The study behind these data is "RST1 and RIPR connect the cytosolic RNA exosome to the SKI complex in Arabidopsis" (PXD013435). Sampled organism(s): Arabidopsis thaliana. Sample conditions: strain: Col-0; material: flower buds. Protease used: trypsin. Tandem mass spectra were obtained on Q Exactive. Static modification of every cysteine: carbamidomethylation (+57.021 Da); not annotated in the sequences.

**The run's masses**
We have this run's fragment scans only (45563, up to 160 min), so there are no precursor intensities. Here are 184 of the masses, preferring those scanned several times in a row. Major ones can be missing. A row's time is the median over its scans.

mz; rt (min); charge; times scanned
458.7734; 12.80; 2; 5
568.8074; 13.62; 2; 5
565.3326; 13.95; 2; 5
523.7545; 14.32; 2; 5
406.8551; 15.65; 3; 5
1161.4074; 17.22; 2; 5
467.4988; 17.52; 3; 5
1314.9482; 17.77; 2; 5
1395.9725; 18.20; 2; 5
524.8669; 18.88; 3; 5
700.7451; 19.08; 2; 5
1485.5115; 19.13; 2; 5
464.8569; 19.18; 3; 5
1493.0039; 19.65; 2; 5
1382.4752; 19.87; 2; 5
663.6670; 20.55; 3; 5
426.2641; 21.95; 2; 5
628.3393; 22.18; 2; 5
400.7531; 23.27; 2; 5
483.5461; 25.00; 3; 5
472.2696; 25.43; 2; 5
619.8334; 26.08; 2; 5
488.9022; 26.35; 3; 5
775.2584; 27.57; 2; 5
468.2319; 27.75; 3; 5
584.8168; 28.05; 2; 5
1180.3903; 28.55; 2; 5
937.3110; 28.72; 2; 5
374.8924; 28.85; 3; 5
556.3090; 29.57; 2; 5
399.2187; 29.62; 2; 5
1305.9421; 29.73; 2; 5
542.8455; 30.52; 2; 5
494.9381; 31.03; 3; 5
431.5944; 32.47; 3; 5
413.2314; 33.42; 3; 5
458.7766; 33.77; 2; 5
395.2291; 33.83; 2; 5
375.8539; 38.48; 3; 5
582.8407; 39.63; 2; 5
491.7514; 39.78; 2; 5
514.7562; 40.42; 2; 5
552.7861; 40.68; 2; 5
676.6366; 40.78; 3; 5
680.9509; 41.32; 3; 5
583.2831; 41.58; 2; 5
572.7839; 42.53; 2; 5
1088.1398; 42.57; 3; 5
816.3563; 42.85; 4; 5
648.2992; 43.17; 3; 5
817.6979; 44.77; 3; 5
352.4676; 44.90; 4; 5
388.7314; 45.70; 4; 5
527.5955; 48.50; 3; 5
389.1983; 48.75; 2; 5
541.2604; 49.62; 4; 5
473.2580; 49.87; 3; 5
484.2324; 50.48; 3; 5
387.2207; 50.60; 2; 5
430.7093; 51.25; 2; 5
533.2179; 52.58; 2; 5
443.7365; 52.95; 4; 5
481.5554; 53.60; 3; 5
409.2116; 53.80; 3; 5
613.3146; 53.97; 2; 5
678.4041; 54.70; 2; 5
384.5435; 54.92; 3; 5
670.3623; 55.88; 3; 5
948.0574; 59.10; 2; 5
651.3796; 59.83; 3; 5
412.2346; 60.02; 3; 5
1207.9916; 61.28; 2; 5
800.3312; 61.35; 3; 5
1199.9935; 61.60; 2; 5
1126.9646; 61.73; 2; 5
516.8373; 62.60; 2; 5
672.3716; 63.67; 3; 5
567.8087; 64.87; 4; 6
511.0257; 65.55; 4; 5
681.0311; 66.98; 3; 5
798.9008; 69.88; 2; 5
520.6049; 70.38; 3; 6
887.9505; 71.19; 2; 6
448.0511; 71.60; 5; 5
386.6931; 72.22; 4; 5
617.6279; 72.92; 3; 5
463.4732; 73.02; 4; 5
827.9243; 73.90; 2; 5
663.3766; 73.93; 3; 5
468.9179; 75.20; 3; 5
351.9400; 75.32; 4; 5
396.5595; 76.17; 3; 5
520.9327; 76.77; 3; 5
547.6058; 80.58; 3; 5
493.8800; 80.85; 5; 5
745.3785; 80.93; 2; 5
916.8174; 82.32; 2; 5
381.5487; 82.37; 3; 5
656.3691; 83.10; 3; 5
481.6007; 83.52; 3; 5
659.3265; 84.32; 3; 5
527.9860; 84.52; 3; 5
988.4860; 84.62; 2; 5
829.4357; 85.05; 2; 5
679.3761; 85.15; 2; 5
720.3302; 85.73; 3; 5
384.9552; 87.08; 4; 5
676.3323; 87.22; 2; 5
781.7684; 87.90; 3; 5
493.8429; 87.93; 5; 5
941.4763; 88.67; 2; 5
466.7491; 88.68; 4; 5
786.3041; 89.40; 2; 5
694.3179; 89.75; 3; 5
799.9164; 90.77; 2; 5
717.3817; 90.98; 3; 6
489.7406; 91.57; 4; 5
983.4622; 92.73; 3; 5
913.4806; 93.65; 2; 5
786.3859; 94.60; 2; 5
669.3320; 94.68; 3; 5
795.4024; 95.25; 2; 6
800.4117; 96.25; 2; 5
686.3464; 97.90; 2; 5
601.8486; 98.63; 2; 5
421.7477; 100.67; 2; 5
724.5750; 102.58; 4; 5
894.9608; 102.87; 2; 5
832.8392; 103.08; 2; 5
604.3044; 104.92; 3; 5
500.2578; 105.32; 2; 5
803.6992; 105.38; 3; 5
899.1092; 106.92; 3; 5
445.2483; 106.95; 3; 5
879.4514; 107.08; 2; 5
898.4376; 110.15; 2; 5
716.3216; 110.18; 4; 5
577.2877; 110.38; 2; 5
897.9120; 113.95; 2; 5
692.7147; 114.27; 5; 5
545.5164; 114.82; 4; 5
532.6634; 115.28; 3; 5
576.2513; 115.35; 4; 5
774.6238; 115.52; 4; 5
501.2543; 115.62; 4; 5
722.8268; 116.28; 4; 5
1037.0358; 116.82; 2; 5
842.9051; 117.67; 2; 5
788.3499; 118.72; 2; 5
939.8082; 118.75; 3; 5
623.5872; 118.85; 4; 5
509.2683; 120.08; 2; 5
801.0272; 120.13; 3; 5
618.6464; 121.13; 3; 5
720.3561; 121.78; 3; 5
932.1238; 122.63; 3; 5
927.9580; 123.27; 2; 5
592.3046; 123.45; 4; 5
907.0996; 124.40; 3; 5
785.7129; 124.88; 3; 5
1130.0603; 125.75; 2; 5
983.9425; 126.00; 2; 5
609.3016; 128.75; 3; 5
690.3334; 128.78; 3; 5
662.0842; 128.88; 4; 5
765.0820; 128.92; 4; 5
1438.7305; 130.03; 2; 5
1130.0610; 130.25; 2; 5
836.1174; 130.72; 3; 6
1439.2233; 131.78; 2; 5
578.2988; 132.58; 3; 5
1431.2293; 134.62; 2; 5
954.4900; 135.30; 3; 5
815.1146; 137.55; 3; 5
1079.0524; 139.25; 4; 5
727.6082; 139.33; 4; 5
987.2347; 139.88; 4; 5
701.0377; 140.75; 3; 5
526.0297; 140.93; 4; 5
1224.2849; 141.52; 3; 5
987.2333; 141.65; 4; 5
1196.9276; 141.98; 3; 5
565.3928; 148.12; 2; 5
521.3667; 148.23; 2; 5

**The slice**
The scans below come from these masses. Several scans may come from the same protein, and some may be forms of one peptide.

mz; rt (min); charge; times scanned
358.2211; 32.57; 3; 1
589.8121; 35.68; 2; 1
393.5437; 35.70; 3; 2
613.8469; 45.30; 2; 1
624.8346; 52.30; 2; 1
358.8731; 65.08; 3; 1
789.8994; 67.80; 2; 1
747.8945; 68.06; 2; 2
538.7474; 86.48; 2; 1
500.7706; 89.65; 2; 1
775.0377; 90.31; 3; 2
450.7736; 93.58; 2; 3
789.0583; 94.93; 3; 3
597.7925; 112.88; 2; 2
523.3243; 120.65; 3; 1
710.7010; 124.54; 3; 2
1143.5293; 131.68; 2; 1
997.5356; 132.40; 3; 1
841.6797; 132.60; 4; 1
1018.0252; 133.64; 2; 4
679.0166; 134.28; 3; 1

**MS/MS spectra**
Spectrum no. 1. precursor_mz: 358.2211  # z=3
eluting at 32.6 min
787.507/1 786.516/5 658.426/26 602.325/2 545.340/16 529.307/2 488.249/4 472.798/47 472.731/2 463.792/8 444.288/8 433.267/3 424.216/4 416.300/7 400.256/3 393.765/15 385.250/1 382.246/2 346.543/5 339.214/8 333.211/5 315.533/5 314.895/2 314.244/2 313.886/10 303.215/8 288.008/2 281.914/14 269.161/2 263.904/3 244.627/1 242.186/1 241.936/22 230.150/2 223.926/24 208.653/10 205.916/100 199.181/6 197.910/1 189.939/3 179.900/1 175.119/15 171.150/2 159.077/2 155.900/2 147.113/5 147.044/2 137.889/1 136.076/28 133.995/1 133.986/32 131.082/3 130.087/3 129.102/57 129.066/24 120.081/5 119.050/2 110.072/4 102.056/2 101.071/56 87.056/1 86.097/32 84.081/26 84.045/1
Annotation: 175.119 is y1 +R; 416.300 is y3 +KL; 208.653 is y3++; 545.340 is y4 +E; 658.426 is y5 +L; 230.150 is b2 +KT; 84.045 is immonium E-H2O; 84.081 is immonium K-NH3; 86.097 is immonium L/I; 87.056 is immonium N; 102.056 is immonium E
Peptide call: KTANLEKLR 0.95
Protein: hypothetical protein (AT9943_LOCUS16530, A0A7G2F229)

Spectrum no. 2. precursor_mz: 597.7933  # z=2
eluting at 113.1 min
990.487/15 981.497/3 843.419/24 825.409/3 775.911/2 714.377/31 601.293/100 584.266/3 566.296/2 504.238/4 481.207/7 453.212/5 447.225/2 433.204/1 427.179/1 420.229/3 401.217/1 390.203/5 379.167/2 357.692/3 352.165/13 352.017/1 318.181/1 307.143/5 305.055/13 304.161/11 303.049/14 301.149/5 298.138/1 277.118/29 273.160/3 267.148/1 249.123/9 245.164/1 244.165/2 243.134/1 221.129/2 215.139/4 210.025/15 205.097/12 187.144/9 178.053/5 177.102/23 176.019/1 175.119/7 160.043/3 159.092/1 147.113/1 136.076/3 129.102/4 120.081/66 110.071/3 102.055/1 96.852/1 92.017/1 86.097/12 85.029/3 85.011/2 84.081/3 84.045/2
Annotation: 175.119 is y1 +R; 304.161 is y2 +E; 433.204 is y3 +E; 504.238 is y4 +A; 601.293 is y5 +P; 301.149 is y5++; 714.377 is y6 +L; 357.692 is y6++; 843.419 is y7 +E; 990.487 is y8 +F; 205.097 is b2 +GF; 352.165 is b3 +F; 481.207 is b4 +E; 584.266 is y5-NH3; 825.409 is y7-H2O; 177.102 is a2; 453.212 is a4; 215.139 is int. EL-CO; 243.134 is int. EL; 249.123 is int. FE-CO; 277.118 is int. FE; 298.138 is int. PAE; 390.203 is int. FEL; 427.179 is int. PAEE; 84.045 is immonium E-H2O; 86.097 is immonium L/I; 102.055 is immonium E; 120.081 is immonium F
Peptide call: GFFELPAEER 0.99
Protein: hypothetical protein (At5g12270, A0A178UBW5)

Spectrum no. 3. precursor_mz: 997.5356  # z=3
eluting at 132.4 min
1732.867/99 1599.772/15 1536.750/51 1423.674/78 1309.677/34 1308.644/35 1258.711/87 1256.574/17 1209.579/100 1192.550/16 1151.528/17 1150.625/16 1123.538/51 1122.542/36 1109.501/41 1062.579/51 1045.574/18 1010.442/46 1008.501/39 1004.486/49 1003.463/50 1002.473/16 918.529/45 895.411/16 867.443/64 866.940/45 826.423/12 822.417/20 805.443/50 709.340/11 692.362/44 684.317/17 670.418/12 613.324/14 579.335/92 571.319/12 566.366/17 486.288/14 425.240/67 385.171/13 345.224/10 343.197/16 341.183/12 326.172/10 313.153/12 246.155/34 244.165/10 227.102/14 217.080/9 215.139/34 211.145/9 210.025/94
Annotation: 246.155 is y2 +AR; 345.224 is y3 +V; 579.335 is y5 +PH; 822.417 is y7 +NE; 1008.501 is y8 +W; 1122.542 is y9 +N; 1209.579 is y10 +S; 1308.644 is y11 +V; 1423.674 is y12 +D; 1536.750 is y13 +I; 1732.867 is y15 +PV; 866.940 is y15++; 692.362 is b6; 805.443 is b7 +L; 918.529 is b8 +L; 1062.579 is b10 +GS; 1258.711 is b12 +PV; 1192.550 is y10-NH3; 571.319 is b11-H2O++; 227.102 is int. EP; 341.183 is int. GSPV; 425.240 is int. PVID; 867.443 is y15++ M+1
Peptide call: FTSDKILLGSPVPVIDVSNWNEPHVAR 0.90
Protein: hypothetical protein (At5g12270, A0A178UBW5)

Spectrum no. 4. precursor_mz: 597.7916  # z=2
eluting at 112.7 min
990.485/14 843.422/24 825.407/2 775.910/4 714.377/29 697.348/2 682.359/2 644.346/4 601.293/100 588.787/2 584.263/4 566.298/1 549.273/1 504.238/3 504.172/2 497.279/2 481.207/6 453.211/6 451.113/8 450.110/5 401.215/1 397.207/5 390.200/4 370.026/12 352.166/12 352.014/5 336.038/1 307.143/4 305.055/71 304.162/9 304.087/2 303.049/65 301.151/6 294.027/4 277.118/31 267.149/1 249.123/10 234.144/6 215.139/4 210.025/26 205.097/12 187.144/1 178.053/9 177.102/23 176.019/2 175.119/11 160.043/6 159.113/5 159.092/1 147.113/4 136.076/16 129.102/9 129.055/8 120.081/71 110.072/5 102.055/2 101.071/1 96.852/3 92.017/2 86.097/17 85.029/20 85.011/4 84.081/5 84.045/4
Same precursor as scan 2 and at about the same time. Recurring here: that scan's y1, y2, y4, y5, y5++, y6, y7 and y8.
Annotation: 175.119 is y1 +R; 304.162 is y2 +E; 504.238 is y4 +AE; 601.293 is y5 +P; 301.151 is y5++; 714.377 is y6 +L; 843.422 is y7 +E; 990.485 is y8 +F; 205.097 is b2 +GF; 352.166 is b3 +F; 481.207 is b4 +E; 584.263 is y5-NH3; 697.348 is y6-NH3; 825.407 is y7-H2O; 177.102 is a2; 453.211 is a4; 588.787 is precursor-H2O++; 249.123 is int. FE-CO; 277.118 is int. FE; 390.200 is int. FEL; 84.045 is immonium E-H2O; 86.097 is immonium L/I; 102.055 is immonium E; 120.081 is immonium F
Peptide call: GFFELPAEER 0.99
Protein: hypothetical protein (At5g12270, A0A178UBW5)

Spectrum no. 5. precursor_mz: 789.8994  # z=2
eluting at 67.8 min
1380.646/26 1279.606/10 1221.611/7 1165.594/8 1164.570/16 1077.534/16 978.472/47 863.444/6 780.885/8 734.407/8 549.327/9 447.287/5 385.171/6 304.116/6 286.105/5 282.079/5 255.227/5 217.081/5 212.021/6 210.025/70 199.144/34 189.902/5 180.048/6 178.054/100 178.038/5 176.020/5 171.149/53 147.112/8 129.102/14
Annotation: 147.112 is y1 +K; 549.327 is y5; 734.407 is y7 +NA; 863.444 is y8 +E; 978.472 is y9 +D; 1077.534 is y10 +V; 1164.570 is y11 +S; 1279.606 is y12 +D; 1380.646 is y13 +T; 199.144 is b2 +VV; 129.102 is y1-H2O; 171.149 is a2; 780.885 is precursor-H2O++; 217.081 is int. TD; 286.105 is int. TDS-H2O; 304.116 is int. TDS
Peptide call: VVTDSVDENASTITK 0.99
Protein: hypothetical protein (AT9943_LOCUS22411, A0A7G2FIW1)

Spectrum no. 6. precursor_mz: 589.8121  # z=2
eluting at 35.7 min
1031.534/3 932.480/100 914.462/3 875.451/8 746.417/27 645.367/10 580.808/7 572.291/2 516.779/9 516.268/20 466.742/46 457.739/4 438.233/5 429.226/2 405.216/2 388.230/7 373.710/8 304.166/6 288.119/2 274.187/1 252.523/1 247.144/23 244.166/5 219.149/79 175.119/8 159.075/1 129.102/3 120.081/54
Annotation: 175.119 is y1 +R; 274.187 is y2 +V; 388.230 is y3 +N; 645.367 is y5 +EK; 746.417 is y6 +T; 373.710 is y6++; 875.451 is y7 +E; 438.233 is y7++; 932.480 is y8 +G; 466.742 is y8++; 1031.534 is y9 +V; 247.144 is b2 +FV; 304.166 is b3 +G; 429.226 is y7-H2O++; 914.462 is y8-H2O; 457.739 is y8-H2O++; 219.149 is a2; 580.808 is precursor-H2O++; 288.119 is int. GET; 120.081 is immonium F
Peptide call: FVGETEKNVR 0.99
Protein: Vesicle-fusing ATPase (NSF, Q9M0Y8)

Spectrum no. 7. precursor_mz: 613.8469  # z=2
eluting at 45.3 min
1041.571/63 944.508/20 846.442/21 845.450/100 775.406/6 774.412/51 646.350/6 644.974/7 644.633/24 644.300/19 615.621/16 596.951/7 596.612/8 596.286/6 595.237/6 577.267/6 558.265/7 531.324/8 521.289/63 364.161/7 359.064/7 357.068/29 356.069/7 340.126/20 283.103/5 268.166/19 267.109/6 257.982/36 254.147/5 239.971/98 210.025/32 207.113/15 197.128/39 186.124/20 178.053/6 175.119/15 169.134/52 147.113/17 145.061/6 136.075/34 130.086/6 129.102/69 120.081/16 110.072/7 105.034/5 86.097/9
Annotation: 175.119 is y1 +R; 531.324 is y5; 646.350 is y6 +D; 774.412 is y8 +GA; 845.450 is y9 +A; 944.508 is y10 +V; 1041.571 is y11 +P; 521.289 is y11++; 186.124 is b2 +GK; 268.166 is int. PVA; 86.097 is immonium L/I
Peptide call: GKPVAGADVSGIR 0.99
Protein: hypothetical protein (AT9943_LOCUS22411, A0A7G2FIW1)

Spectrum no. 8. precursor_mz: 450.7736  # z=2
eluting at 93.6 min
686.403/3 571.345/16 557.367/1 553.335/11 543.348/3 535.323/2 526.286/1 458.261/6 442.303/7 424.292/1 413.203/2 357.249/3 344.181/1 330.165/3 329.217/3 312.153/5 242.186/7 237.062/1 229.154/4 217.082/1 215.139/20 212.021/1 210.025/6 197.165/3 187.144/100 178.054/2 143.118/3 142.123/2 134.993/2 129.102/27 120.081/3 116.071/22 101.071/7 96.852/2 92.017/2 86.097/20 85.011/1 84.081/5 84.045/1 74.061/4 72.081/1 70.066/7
Annotation: 116.071 is y1 +P; 229.154 is y2 +L; 357.249 is y3 +K; 557.367 is y5 +SI; 686.403 is y6 +E; 215.139 is b2 +TI; 344.181 is b3 +E; 413.203 is b4-H2O; 526.286 is b5-H2O; 74.061 is a1; 187.144 is a2; 217.082 is int. ES; 242.186 is int. IK; 312.153 is int. IES-H2O; 329.217 is int. SIK; 330.165 is int. IES; 442.303 is int. SIKL; 458.261 is int. ESIK; 70.066 is immonium P; 84.045 is immonium E-H2O; 84.081 is immonium K-NH3; 86.097 is immonium L/I
Peptide call: TIESIKLP 0.99
Protein: hypothetical protein (At5g12270, A0A178UBW5)

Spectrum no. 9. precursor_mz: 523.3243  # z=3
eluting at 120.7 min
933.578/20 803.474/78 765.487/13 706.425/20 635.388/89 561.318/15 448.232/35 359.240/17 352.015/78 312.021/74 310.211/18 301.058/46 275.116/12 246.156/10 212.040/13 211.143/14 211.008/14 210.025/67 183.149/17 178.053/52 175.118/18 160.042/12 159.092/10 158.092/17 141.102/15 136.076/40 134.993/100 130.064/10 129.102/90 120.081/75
Annotation: 175.118 is y1 +R; 246.156 is y2 +A; 359.240 is y3 +L; 635.388 is y5 +LY; 706.425 is y6 +A; 803.474 is y7 +P; 765.487 is b7; 933.578 is b9 +PA; 158.092 is y1-NH3; 310.211 is int. PIV; 136.076 is immonium Y
Peptide call: IKPIVVDPALYLAR 0.90
Protein: hypothetical protein (AT9943_LOCUS5192, A0A7G2E1J7)

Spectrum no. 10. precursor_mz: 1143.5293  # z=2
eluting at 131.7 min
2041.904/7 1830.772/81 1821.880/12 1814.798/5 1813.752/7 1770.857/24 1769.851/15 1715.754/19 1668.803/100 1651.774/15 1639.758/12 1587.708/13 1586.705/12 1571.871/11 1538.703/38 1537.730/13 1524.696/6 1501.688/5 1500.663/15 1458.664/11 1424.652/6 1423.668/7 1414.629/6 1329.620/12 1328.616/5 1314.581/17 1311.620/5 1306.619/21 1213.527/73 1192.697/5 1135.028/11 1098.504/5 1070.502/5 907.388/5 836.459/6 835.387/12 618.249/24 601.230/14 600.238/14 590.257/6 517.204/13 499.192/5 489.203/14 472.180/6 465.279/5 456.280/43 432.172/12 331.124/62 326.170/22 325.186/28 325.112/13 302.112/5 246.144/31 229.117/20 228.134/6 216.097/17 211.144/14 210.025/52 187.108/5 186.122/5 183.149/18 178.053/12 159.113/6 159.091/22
Annotation: 246.144 is y2 +NI; 456.280 is y4 +PL; 1329.620 is y11; 1458.664 is y12 +E; 1668.803 is y14 +PL; 1769.851 is y15 +T; 216.097 is b2 +TN; 331.124 is b3 +D; 517.204 is b4 +W; 618.249 is b5 +T; 1586.705 is b13; 1715.754 is b14 +E; 1830.772 is b15 +D; 228.134 is y2-H2O; 229.117 is y2-NH3; 1311.620 is y11-H2O; 1651.774 is y14-NH3; 499.192 is b4-H2O; 600.238 is b5-H2O; 601.230 is b5-NH3; 1813.752 is b15-NH3; 590.257 is a5; 183.149 is int. PL-CO; 211.144 is int. PL; 302.112 is int. DW; 325.186 is int. PLN; 326.170 is int. DPL; 159.091 is immonium W; 1587.708 is b13 M+1; 1770.857 is y15 M+1
Peptide call: TNDWTPLEERNTEEDPLNI 0.99
Protein: Molybdate-anion transporter (At4g27720.1, I1VCA8)

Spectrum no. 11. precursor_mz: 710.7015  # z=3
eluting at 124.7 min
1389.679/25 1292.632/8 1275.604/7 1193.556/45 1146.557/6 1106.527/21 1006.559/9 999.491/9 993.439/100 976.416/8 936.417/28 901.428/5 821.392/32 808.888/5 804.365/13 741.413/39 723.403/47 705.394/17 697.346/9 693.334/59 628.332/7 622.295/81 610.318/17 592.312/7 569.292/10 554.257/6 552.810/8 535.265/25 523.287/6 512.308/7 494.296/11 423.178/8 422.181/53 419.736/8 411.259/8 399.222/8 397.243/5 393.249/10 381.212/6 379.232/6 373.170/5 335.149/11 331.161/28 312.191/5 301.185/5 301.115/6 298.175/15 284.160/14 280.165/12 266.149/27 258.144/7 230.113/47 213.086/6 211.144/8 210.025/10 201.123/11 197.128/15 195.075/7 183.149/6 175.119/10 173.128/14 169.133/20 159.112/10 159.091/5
Annotation: 175.119 is y1 +R; 335.149 is y2 +C; 422.181 is y3 +S; 535.265 is y4 +I; 622.295 is y5 +S; 693.334 is y6 +A; 821.392 is y7 +Q; 936.417 is y8 +D; 993.439 is y9 +G; 1106.527 is y10 +L; 1193.556 is y11 +S; 1292.632 is y12 +V; 1389.679 is y13 +P; 230.113 is b2 +TQ; 331.161 is b3 +T; 628.332 is b6 +PLS; 741.413 is b7 +L; 804.365 is y7-NH3; 976.416 is y9-NH3; 1275.604 is y12-NH3; 213.086 is b2-NH3; 523.287 is b5-H2O; 610.318 is b6-H2O; 723.403 is b7-H2O; 1006.559 is b10-H2O; 169.133 is int. PV-CO; 173.128 is int. LS-CO; 183.149 is int. PL-CO; 197.128 is int. PV; 201.123 is int. LS; 211.144 is int. PL; 258.144 is int. SLG; 266.149 is int. PVS-H2O; 280.165 is int. PLS-H2O; 284.160 is int. PVS; 298.175 is int. PLS; 301.115 is int. GDQ; 312.191 is int. TPL; 373.170 is int. SLGD; 397.243 is int. SLPV; 399.222 is int. TPLS; 411.259 is int. PLSL; 569.292 is int. PVSLGD
Peptide call: TQTPLSLPVSLGDQASISCR 0.99

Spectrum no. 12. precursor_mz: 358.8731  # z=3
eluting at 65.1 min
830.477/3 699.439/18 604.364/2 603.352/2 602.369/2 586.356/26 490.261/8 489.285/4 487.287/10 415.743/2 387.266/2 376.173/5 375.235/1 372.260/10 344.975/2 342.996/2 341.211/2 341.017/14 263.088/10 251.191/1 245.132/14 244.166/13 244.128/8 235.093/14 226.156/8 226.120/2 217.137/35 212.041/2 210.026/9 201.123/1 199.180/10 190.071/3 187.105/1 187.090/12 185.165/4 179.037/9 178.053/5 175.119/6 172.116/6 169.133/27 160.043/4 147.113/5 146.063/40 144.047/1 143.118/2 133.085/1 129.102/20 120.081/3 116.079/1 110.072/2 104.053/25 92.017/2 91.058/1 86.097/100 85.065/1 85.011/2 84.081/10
Annotation: 147.113 is y1 +K; 244.166 is y2 +P; 372.260 is y3 +K; 487.287 is y4 +D; 586.356 is y5 +V; 699.439 is y6 +I; 830.477 is y7 +M; 415.743 is y7++; 245.132 is b2 +LM; 376.173 is b3 +M; 129.102 is y1-H2O; 226.156 is y2-H2O; 217.137 is a2; 235.093 is int. MM-CO; 244.128 is int. DK; 263.088 is int. MM; 84.081 is immonium K-NH3; 86.097 is immonium L/I; 104.053 is immonium M
Peptide call: LMMIVDKPK 0.99
Protein: Molybdate-anion transporter (At4g27720.1, I1VCA8)

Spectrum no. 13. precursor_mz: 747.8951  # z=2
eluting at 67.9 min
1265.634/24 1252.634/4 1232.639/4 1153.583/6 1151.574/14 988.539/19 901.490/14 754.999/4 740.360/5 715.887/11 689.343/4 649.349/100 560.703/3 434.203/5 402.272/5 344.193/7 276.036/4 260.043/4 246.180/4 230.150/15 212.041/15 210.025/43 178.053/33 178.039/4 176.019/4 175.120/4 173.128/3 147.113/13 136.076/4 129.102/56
Annotation: 147.113 is y1 +K; 246.180 is y2 +V; 402.272 is y4 +GV; 901.490 is y9; 988.539 is y10 +S; 1151.574 is y11 +Y; 1265.634 is y12 +N; 230.150 is b2 +TK; 344.193 is b3 +N; 129.102 is y1-H2O; 136.076 is immonium Y
Peptide call: TKNYSGAELEGVVK 0.99
Protein: Vesicle-fusing ATPase (NSF, Q9M0Y8)

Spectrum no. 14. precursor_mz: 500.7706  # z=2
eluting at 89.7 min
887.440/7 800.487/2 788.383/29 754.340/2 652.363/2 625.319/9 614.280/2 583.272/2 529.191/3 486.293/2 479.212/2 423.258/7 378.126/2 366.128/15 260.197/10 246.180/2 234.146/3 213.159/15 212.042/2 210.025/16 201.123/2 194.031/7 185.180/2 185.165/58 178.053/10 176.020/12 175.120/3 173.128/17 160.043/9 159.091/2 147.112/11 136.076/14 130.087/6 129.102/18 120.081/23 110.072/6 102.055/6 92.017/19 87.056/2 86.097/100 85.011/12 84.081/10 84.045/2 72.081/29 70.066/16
Annotation: 147.112 is y1 +K; 260.197 is y2 +L; 423.258 is y3 +Y; 625.319 is y5 +SD; 788.383 is y6 +Y; 887.440 is y7 +V; 213.159 is b2 +IV; 129.102 is y1-H2O; 130.087 is y1-NH3; 185.165 is a2; 366.128 is int. YSD; 479.212 is int. SDYL; 529.191 is int. YSDY; 72.081 is immonium V; 84.081 is immonium K-NH3; 86.097 is immonium L/I; 136.076 is immonium Y
Peptide call: IVYSDYLK 0.99
Protein: hypothetical protein (At5g12270, A0A178UBW5)

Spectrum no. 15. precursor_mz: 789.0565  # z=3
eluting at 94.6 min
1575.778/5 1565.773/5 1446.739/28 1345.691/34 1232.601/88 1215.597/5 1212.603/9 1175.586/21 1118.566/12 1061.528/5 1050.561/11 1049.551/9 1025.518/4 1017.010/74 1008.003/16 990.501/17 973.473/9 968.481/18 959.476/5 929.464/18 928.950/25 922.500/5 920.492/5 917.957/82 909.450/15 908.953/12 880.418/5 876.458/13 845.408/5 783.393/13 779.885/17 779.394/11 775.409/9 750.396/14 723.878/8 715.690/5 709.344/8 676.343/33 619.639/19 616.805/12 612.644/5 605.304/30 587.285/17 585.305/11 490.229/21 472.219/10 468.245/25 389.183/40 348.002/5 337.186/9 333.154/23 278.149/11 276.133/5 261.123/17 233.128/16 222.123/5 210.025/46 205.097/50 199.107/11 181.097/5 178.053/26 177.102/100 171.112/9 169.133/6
Annotation: 468.245 is y4; 605.304 is y5 +H; 676.343 is y6 +A; 775.409 is y7 +V; 876.458 is y8 +T; 990.501 is y9 +N; 1061.528 is y10 +A; 1118.566 is y11 +G; 1175.586 is y12 +G; 1232.601 is y13 +G; 616.805 is y13++; 1345.691 is y14 +L; 1446.739 is y15 +T; 723.878 is y15++; 917.957 is y18++ +PYQ; 968.481 is y19++ +T; 1017.010 is y20++ +P; 205.097 is b2 +GF; 333.154 is b3 +Q; 973.473 is y9-NH3; 779.394 is y16-NH3++; 908.953 is y18-H2O++; 909.450 is y18-NH3++; 959.476 is y19-H2O++; 1008.003 is y20-H2O++; 177.102 is a2; 171.112 is int. LG; 181.097 is int. PT-H2O; 199.107 is int. PT; 233.128 is int. PY-CO; 261.123 is int. PY; 276.133 is int. FQ; 389.183 is int. PYQ; 490.229 is int. TPYQ; 587.285 is int. PTPYQ
Peptide call: GFQPTPYQTLGGGANTVAHGYTK 0.99
Protein: Probable aquaporin PIP1-4 (PIP1.4, Q39196)

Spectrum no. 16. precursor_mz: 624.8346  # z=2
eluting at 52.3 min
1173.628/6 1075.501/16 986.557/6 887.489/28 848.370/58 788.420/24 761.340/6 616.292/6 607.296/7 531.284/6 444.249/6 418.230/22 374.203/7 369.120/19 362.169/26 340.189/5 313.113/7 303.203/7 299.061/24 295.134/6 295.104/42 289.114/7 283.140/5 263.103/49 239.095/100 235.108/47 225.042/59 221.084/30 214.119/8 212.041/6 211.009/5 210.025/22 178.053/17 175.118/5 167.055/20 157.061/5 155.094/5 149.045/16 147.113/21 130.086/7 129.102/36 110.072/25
Annotation: 147.113 is y1 +K; 303.203 is y3 +GV; 418.230 is y4 +N(+0.98); 788.420 is y7 +NQK; 887.489 is y8 +V; 444.249 is y8++; 986.557 is y9 +V; 263.103 is b2 +DF; 362.169 is b3 +V; 129.102 is y1-H2O; 130.086 is y1-NH3; 235.108 is a2
Peptide call: DFVVNQKN(+0.98)GVK 0.98
Protein: hypothetical protein (At5g12270, A0A178UBW5)

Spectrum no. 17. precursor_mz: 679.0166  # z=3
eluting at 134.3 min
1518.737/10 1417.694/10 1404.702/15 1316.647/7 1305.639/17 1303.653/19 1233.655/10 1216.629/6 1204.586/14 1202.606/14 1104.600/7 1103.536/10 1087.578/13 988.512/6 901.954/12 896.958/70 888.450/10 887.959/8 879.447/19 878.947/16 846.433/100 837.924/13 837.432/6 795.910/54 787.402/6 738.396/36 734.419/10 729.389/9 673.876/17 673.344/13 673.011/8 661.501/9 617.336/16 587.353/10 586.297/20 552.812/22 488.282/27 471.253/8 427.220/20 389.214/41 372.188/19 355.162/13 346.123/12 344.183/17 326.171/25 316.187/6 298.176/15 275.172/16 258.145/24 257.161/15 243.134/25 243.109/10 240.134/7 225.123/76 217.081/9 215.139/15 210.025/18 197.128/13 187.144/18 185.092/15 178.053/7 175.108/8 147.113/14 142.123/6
Annotation: 147.113 is y1 +K; 275.172 is y2 +Q; 389.214 is y3 +N; 488.282 is y4 +V; 587.353 is y5 +V; 734.419 is y6 +F; 552.812 is y9++ +VRD; 1233.655 is y10 +E; 617.336 is y10++; 673.876 is y11++ +I; 738.396 is y12++ +E; 795.910 is y13++ +D; 846.433 is y14++ +T; 896.958 is y15++ +T; 243.134 is b2 +(+42.01)-SL; 344.183 is b3 +T; 257.161 is y2-H2O; 258.145 is y2-NH3; 372.188 is y3-NH3; 471.253 is y4-NH3; 988.512 is y8-NH3; 1216.629 is y10-NH3; 729.389 is y12-H2O++; 787.402 is y13-NH3++; 837.432 is y14-H2O++; 837.924 is y14-NH3++; 887.959 is y15-H2O++; 888.450 is y15-NH3++; 225.123 is b2-H2O; 326.171 is b3-H2O; 427.220 is b4-H2O; 215.139 is a2; 316.187 is a3; 673.011 is precursor-H2O+++; 673.344 is precursor-NH3+++; 217.081 is int. TD; 243.109 is int. NQ; 346.123 is int. TDE
Peptide call: (+42.01)-SLTTDEIEVRDFVVNQK 0.99
Protein: hypothetical protein (At5g12270, A0A178UBW5)

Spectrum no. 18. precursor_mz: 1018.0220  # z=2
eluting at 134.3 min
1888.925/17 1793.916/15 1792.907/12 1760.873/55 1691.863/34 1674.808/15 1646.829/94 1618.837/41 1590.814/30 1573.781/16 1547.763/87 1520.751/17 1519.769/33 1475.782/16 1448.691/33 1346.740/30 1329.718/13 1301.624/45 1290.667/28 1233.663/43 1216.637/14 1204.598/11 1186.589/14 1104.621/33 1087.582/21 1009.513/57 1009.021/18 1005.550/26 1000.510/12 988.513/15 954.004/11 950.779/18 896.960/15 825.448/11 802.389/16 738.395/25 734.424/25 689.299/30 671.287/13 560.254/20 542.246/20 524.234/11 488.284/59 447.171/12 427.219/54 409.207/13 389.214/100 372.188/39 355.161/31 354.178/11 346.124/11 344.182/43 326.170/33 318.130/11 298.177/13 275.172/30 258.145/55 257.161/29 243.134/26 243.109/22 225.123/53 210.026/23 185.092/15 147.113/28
The same neutral mass as scan 17, at another charge and at about the same time. Recurring here: that scan's y1, y2, y3, y4, y6, y10, y12++ and y15++.
Annotation: 147.113 is y1 +K; 275.172 is y2 +Q; 389.214 is y3 +N; 488.284 is y4 +V; 734.424 is y6 +FV; 1005.550 is y8 +RD; 1104.621 is y9 +V; 1233.663 is y10 +E; 1346.740 is y11 +I; 1475.782 is y12 +E; 738.395 is y12++; 1590.814 is y13 +D; 1691.863 is y14 +T; 1792.907 is y15 +T; 896.960 is y15++; 243.134 is b2 +(+42.01)-SL; 344.182 is b3 +T; 560.254 is b5 +TD; 689.299 is b6 +E; 802.389 is b7 +I; 1186.589 is b10 +EVR; 1301.624 is b11 +D; 1448.691 is b12 +F; 1547.763 is b13 +V; 1646.829 is b14 +V; 1760.873 is b15 +N; 1888.925 is b16 +Q; 257.161 is y2-H2O; 258.145 is y2-NH3; 372.188 is y3-NH3; 988.513 is y8-NH3; 1087.582 is y9-NH3; 1216.637 is y10-NH3; 1329.718 is y11-NH3; 1573.781 is y13-NH3; 225.123 is b2-H2O; 326.170 is b3-H2O; 427.219 is b4-H2O; 542.246 is b5-H2O; 671.287 is b6-H2O; 1519.769 is a13; 1618.837 is a14; 1009.021 is precursor-H2O++; 1009.513 is precursor-NH3++; 243.109 is int. NQ; 318.130 is int. TTD; 346.124 is int. TDE; 447.171 is int. TTDE; 1793.916 is y15 M+1
Peptide call: (+42.01)-SLTTDEIEVRDFVVNQK 0.99
Protein: hypothetical protein (At5g12270, A0A178UBW5)

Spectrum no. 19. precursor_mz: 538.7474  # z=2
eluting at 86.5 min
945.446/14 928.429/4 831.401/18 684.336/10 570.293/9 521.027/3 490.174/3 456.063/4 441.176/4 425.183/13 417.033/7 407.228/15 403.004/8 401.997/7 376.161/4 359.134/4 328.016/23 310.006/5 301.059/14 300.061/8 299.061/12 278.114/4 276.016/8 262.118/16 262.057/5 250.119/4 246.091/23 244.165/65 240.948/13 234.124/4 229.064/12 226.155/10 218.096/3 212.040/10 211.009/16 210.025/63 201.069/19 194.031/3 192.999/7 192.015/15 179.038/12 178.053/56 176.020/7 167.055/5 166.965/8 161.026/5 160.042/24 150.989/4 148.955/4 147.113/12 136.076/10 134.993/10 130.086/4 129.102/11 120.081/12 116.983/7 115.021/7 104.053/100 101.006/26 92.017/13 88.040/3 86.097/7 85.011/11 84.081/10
Annotation: 147.113 is y1 +K; 244.165 is y2 +P; 407.228 is y3 +Y; 570.293 is y4 +Y; 684.336 is y5 +N; 831.401 is y6 +F; 945.446 is y7 +N; 246.091 is b2 +MN; 129.102 is y1-H2O; 130.086 is y1-NH3; 226.155 is y2-H2O; 928.429 is y7-NH3; 229.064 is b2-NH3; 490.174 is b4-NH3; 218.096 is a2; 376.161 is int. NFN; 425.183 is int. FNY; 441.176 is int. NYY; 84.081 is immonium K-NH3; 104.053 is immonium M; 120.081 is immonium F; 136.076 is immonium Y
Peptide call: MNFNYYPK 0.99
Protein: hypothetical protein (At5g12270, A0A178UBW5)

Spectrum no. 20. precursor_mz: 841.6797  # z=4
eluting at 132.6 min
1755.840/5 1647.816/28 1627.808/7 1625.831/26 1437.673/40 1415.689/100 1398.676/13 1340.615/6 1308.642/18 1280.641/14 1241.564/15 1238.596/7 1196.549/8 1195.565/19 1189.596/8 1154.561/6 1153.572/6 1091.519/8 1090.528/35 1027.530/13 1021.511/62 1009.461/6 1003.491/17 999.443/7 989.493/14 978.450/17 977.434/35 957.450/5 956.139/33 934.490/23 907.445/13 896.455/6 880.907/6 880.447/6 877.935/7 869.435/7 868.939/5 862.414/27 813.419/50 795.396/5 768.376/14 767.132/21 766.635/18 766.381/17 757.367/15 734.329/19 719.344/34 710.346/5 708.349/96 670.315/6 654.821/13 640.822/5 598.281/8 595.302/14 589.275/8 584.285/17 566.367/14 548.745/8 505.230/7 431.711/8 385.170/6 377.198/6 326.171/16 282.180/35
Annotation: 377.198 is y3 +MAR; 734.329 is y6 +NNE; 862.414 is y7 +K; 431.711 is y7++; 977.434 is y8 +D; 1090.528 is y9 +L; 1189.596 is y10 +V; 595.302 is y10++; 1415.689 is y12 +PE; 708.349 is y12++; 1625.831 is y14 +PL; 813.419 is y14++; 877.935 is y15++ +E; 934.490 is y16++ +I; 1027.530 is y18++ +SV; 1153.572 is y20++ +HD; 956.139 is y25+++; 1021.511 is y27+++ +PV; 766.381 is y27++++; 1308.642 is b12; 654.821 is b12++; 868.939 is b16++; 1398.676 is y12-NH3; 869.435 is y15-NH3++; 282.180 is b3-H2O; 795.396 is b15-H2O++; 1280.641 is a12; 326.171 is int. PEV; 766.635 is y27++++ M+1
Peptide call: VSIPVFCGPVHDSVIEPLPEVLDKNNEMAR selected as M+2 0.90
Protein: hypothetical protein (At5g12270, A0A178UBW5)

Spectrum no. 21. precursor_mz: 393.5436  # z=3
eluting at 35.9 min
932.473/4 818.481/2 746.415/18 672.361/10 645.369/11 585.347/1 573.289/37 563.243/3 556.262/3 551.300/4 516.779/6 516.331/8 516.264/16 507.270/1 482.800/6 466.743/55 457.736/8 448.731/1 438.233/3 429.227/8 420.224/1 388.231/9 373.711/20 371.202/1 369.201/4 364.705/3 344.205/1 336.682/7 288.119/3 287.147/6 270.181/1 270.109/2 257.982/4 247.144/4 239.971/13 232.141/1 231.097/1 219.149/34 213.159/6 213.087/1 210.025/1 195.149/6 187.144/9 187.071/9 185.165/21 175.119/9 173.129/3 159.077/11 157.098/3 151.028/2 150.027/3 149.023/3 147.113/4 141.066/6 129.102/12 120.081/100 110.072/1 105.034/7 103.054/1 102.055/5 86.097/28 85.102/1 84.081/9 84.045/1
The same neutral mass as scan 6, at another charge and at about the same time. Shared peaks include that scan's y1, y3, y5, y6, y6++, y7++, y8 and y8++.
Annotation: 175.119 is y1 +R; 388.231 is y3 +NV; 645.369 is y5 +EK; 746.415 is y6 +T; 373.711 is y6++; 438.233 is y7++ +E; 932.473 is y8 +G; 466.743 is y8++; 247.144 is b2 +FV; 371.202 is y3-NH3; 364.705 is y6-H2O++; 429.227 is y7-H2O++; 457.736 is y8-H2O++; 507.270 is y9-H2O++; 219.149 is a2; 129.102 is int. VG-CO; 157.098 is int. VG; 159.077 is int. GE-CO; 187.071 is int. GE; 213.087 is int. ET-H2O; 231.097 is int. ET; 270.109 is int. GET-H2O; 288.119 is int. GET; 84.045 is immonium E-H2O; 84.081 is immonium K-NH3; 102.055 is immonium E; 120.081 is immonium F
Peptide call: FVGETEKNVR 0.99
Protein: Vesicle-fusing ATPase (NSF, Q9M0Y8)

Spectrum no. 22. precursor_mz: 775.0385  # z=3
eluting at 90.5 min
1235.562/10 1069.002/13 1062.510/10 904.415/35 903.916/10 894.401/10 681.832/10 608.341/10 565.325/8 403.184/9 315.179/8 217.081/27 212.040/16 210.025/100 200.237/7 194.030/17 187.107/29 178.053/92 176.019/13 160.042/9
Annotation: no assignments
Peptide call: no reliable match

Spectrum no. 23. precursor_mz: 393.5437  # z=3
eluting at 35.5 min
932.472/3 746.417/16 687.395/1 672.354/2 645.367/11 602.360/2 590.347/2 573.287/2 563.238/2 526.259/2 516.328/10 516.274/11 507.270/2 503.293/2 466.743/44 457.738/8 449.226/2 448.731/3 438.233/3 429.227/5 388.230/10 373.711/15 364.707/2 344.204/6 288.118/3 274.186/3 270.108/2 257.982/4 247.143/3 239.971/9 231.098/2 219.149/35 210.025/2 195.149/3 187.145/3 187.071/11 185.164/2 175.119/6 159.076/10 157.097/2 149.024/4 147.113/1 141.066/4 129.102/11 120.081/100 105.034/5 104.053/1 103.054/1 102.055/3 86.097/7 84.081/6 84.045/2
The same precursor as scan 21 and at about the same time. The peaks in common include that scan's y1, y3, y5, y6, y6++, y7++, y8 and y8++.
Annotation: 175.119 is y1 +R; 274.186 is y2 +V; 388.230 is y3 +N; 516.328 is y4 +K; 645.367 is y5 +E; 746.417 is y6 +T; 373.711 is y6++; 438.233 is y7++ +E; 932.472 is y8 +G; 466.743 is y8++; 516.274 is y9++ +V; 247.143 is b2 +FV; 364.707 is y6-H2O++; 429.227 is y7-H2O++; 457.738 is y8-H2O++; 507.270 is y9-H2O++; 219.149 is a2; 129.102 is int. VG-CO; 157.097 is int. VG; 159.076 is int. GE-CO; 187.071 is int. GE; 231.098 is int. ET; 270.108 is int. GET-H2O; 288.118 is int. GET; 84.045 is immonium E-H2O; 84.081 is immonium K-NH3; 102.055 is immonium E; 120.081 is immonium F
Peptide call: FVGETEKNVR 0.99
Protein: Vesicle-fusing ATPase (NSF, Q9M0Y8)

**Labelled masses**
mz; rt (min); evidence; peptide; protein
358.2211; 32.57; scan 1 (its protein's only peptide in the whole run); KTANLEKLR; hypothetical protein (A0A7G2F229) (rests on one peptide)
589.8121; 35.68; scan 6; FVGETEKNVR; NSF
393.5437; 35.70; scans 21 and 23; FVGETEKNVR; NSF
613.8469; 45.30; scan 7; GKPVAGADVSGIR; hypothetical protein (A0A7G2FIW1)
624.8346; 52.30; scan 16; DFVVNQKN(+0.98)GVK; hypothetical protein (A0A178UBW5)
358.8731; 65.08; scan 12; LMMIVDKPK; Molybdate-anion transporter (I1VCA8)
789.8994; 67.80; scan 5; VVTDSVDENASTITK; hypothetical protein (A0A7G2FIW1)
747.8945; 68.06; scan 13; TKNYSGAELEGVVK; NSF
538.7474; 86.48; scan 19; MNFNYYPK; hypothetical protein (A0A178UBW5)
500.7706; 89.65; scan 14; IVYSDYLK; hypothetical protein (A0A178UBW5)
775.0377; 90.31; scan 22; unknown; -
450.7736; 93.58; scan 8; TIESIKLP; hypothetical protein (A0A178UBW5)
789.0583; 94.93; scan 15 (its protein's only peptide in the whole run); GFQPTPYQTLGGGANTVAHGYTK; PIP1.4 (rests on one peptide)
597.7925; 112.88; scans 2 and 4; GFFELPAEER; hypothetical protein (A0A178UBW5)
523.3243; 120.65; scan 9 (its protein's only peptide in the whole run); IKPIVVDPALYLAR; hypothetical protein (A0A7G2E1J7) (rests on one peptide)
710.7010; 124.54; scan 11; TQTPLSLPVSLGDQASISCR; -
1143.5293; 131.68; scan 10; TNDWTPLEERNTEEDPLNI; Molybdate-anion transporter (I1VCA8)
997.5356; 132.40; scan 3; FTSDKILLGSPVPVIDVSNWNEPHVAR; hypothetical protein (A0A178UBW5)
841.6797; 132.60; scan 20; VSIPVFCGPVHDSVIEPLPEVLDKNNEMAR selected as M+2; hypothetical protein (A0A178UBW5)
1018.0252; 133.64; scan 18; (+42.01)-SLTTDEIEVRDFVVNQK; hypothetical protein (A0A178UBW5)
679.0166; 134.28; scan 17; (+42.01)-SLTTDEIEVRDFVVNQK; hypothetical protein (A0A178UBW5)

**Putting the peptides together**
- Scans 2, 3, 4, 8, 14, 16, 17, 18, 19 and 20: 8 peptides of hypothetical protein (At5g12270, A0A178UBW5). These scans cover residues 2-22, 45-71, 104-113, 209-216, 301-330, 334-341 and 353-360 of its 360 residues.
- Scans 5 and 7: 2 peptides of hypothetical protein (AT9943_LOCUS22411, A0A7G2FIW1). These scans cover residues 661-675 and 718-730 of its 757 residues.
- Scans 6, 13, 21 and 23: 2 peptides of Vesicle-fusing ATPase (NSF, Q9M0Y8). These scans cover residues 291-300 and 430-443 of its 742 residues.
- Scans 10 and 12: 2 peptides of Molybdate-anion transporter (At4g27720.1, I1VCA8). These scans cover residues 433-460 of its 460 residues.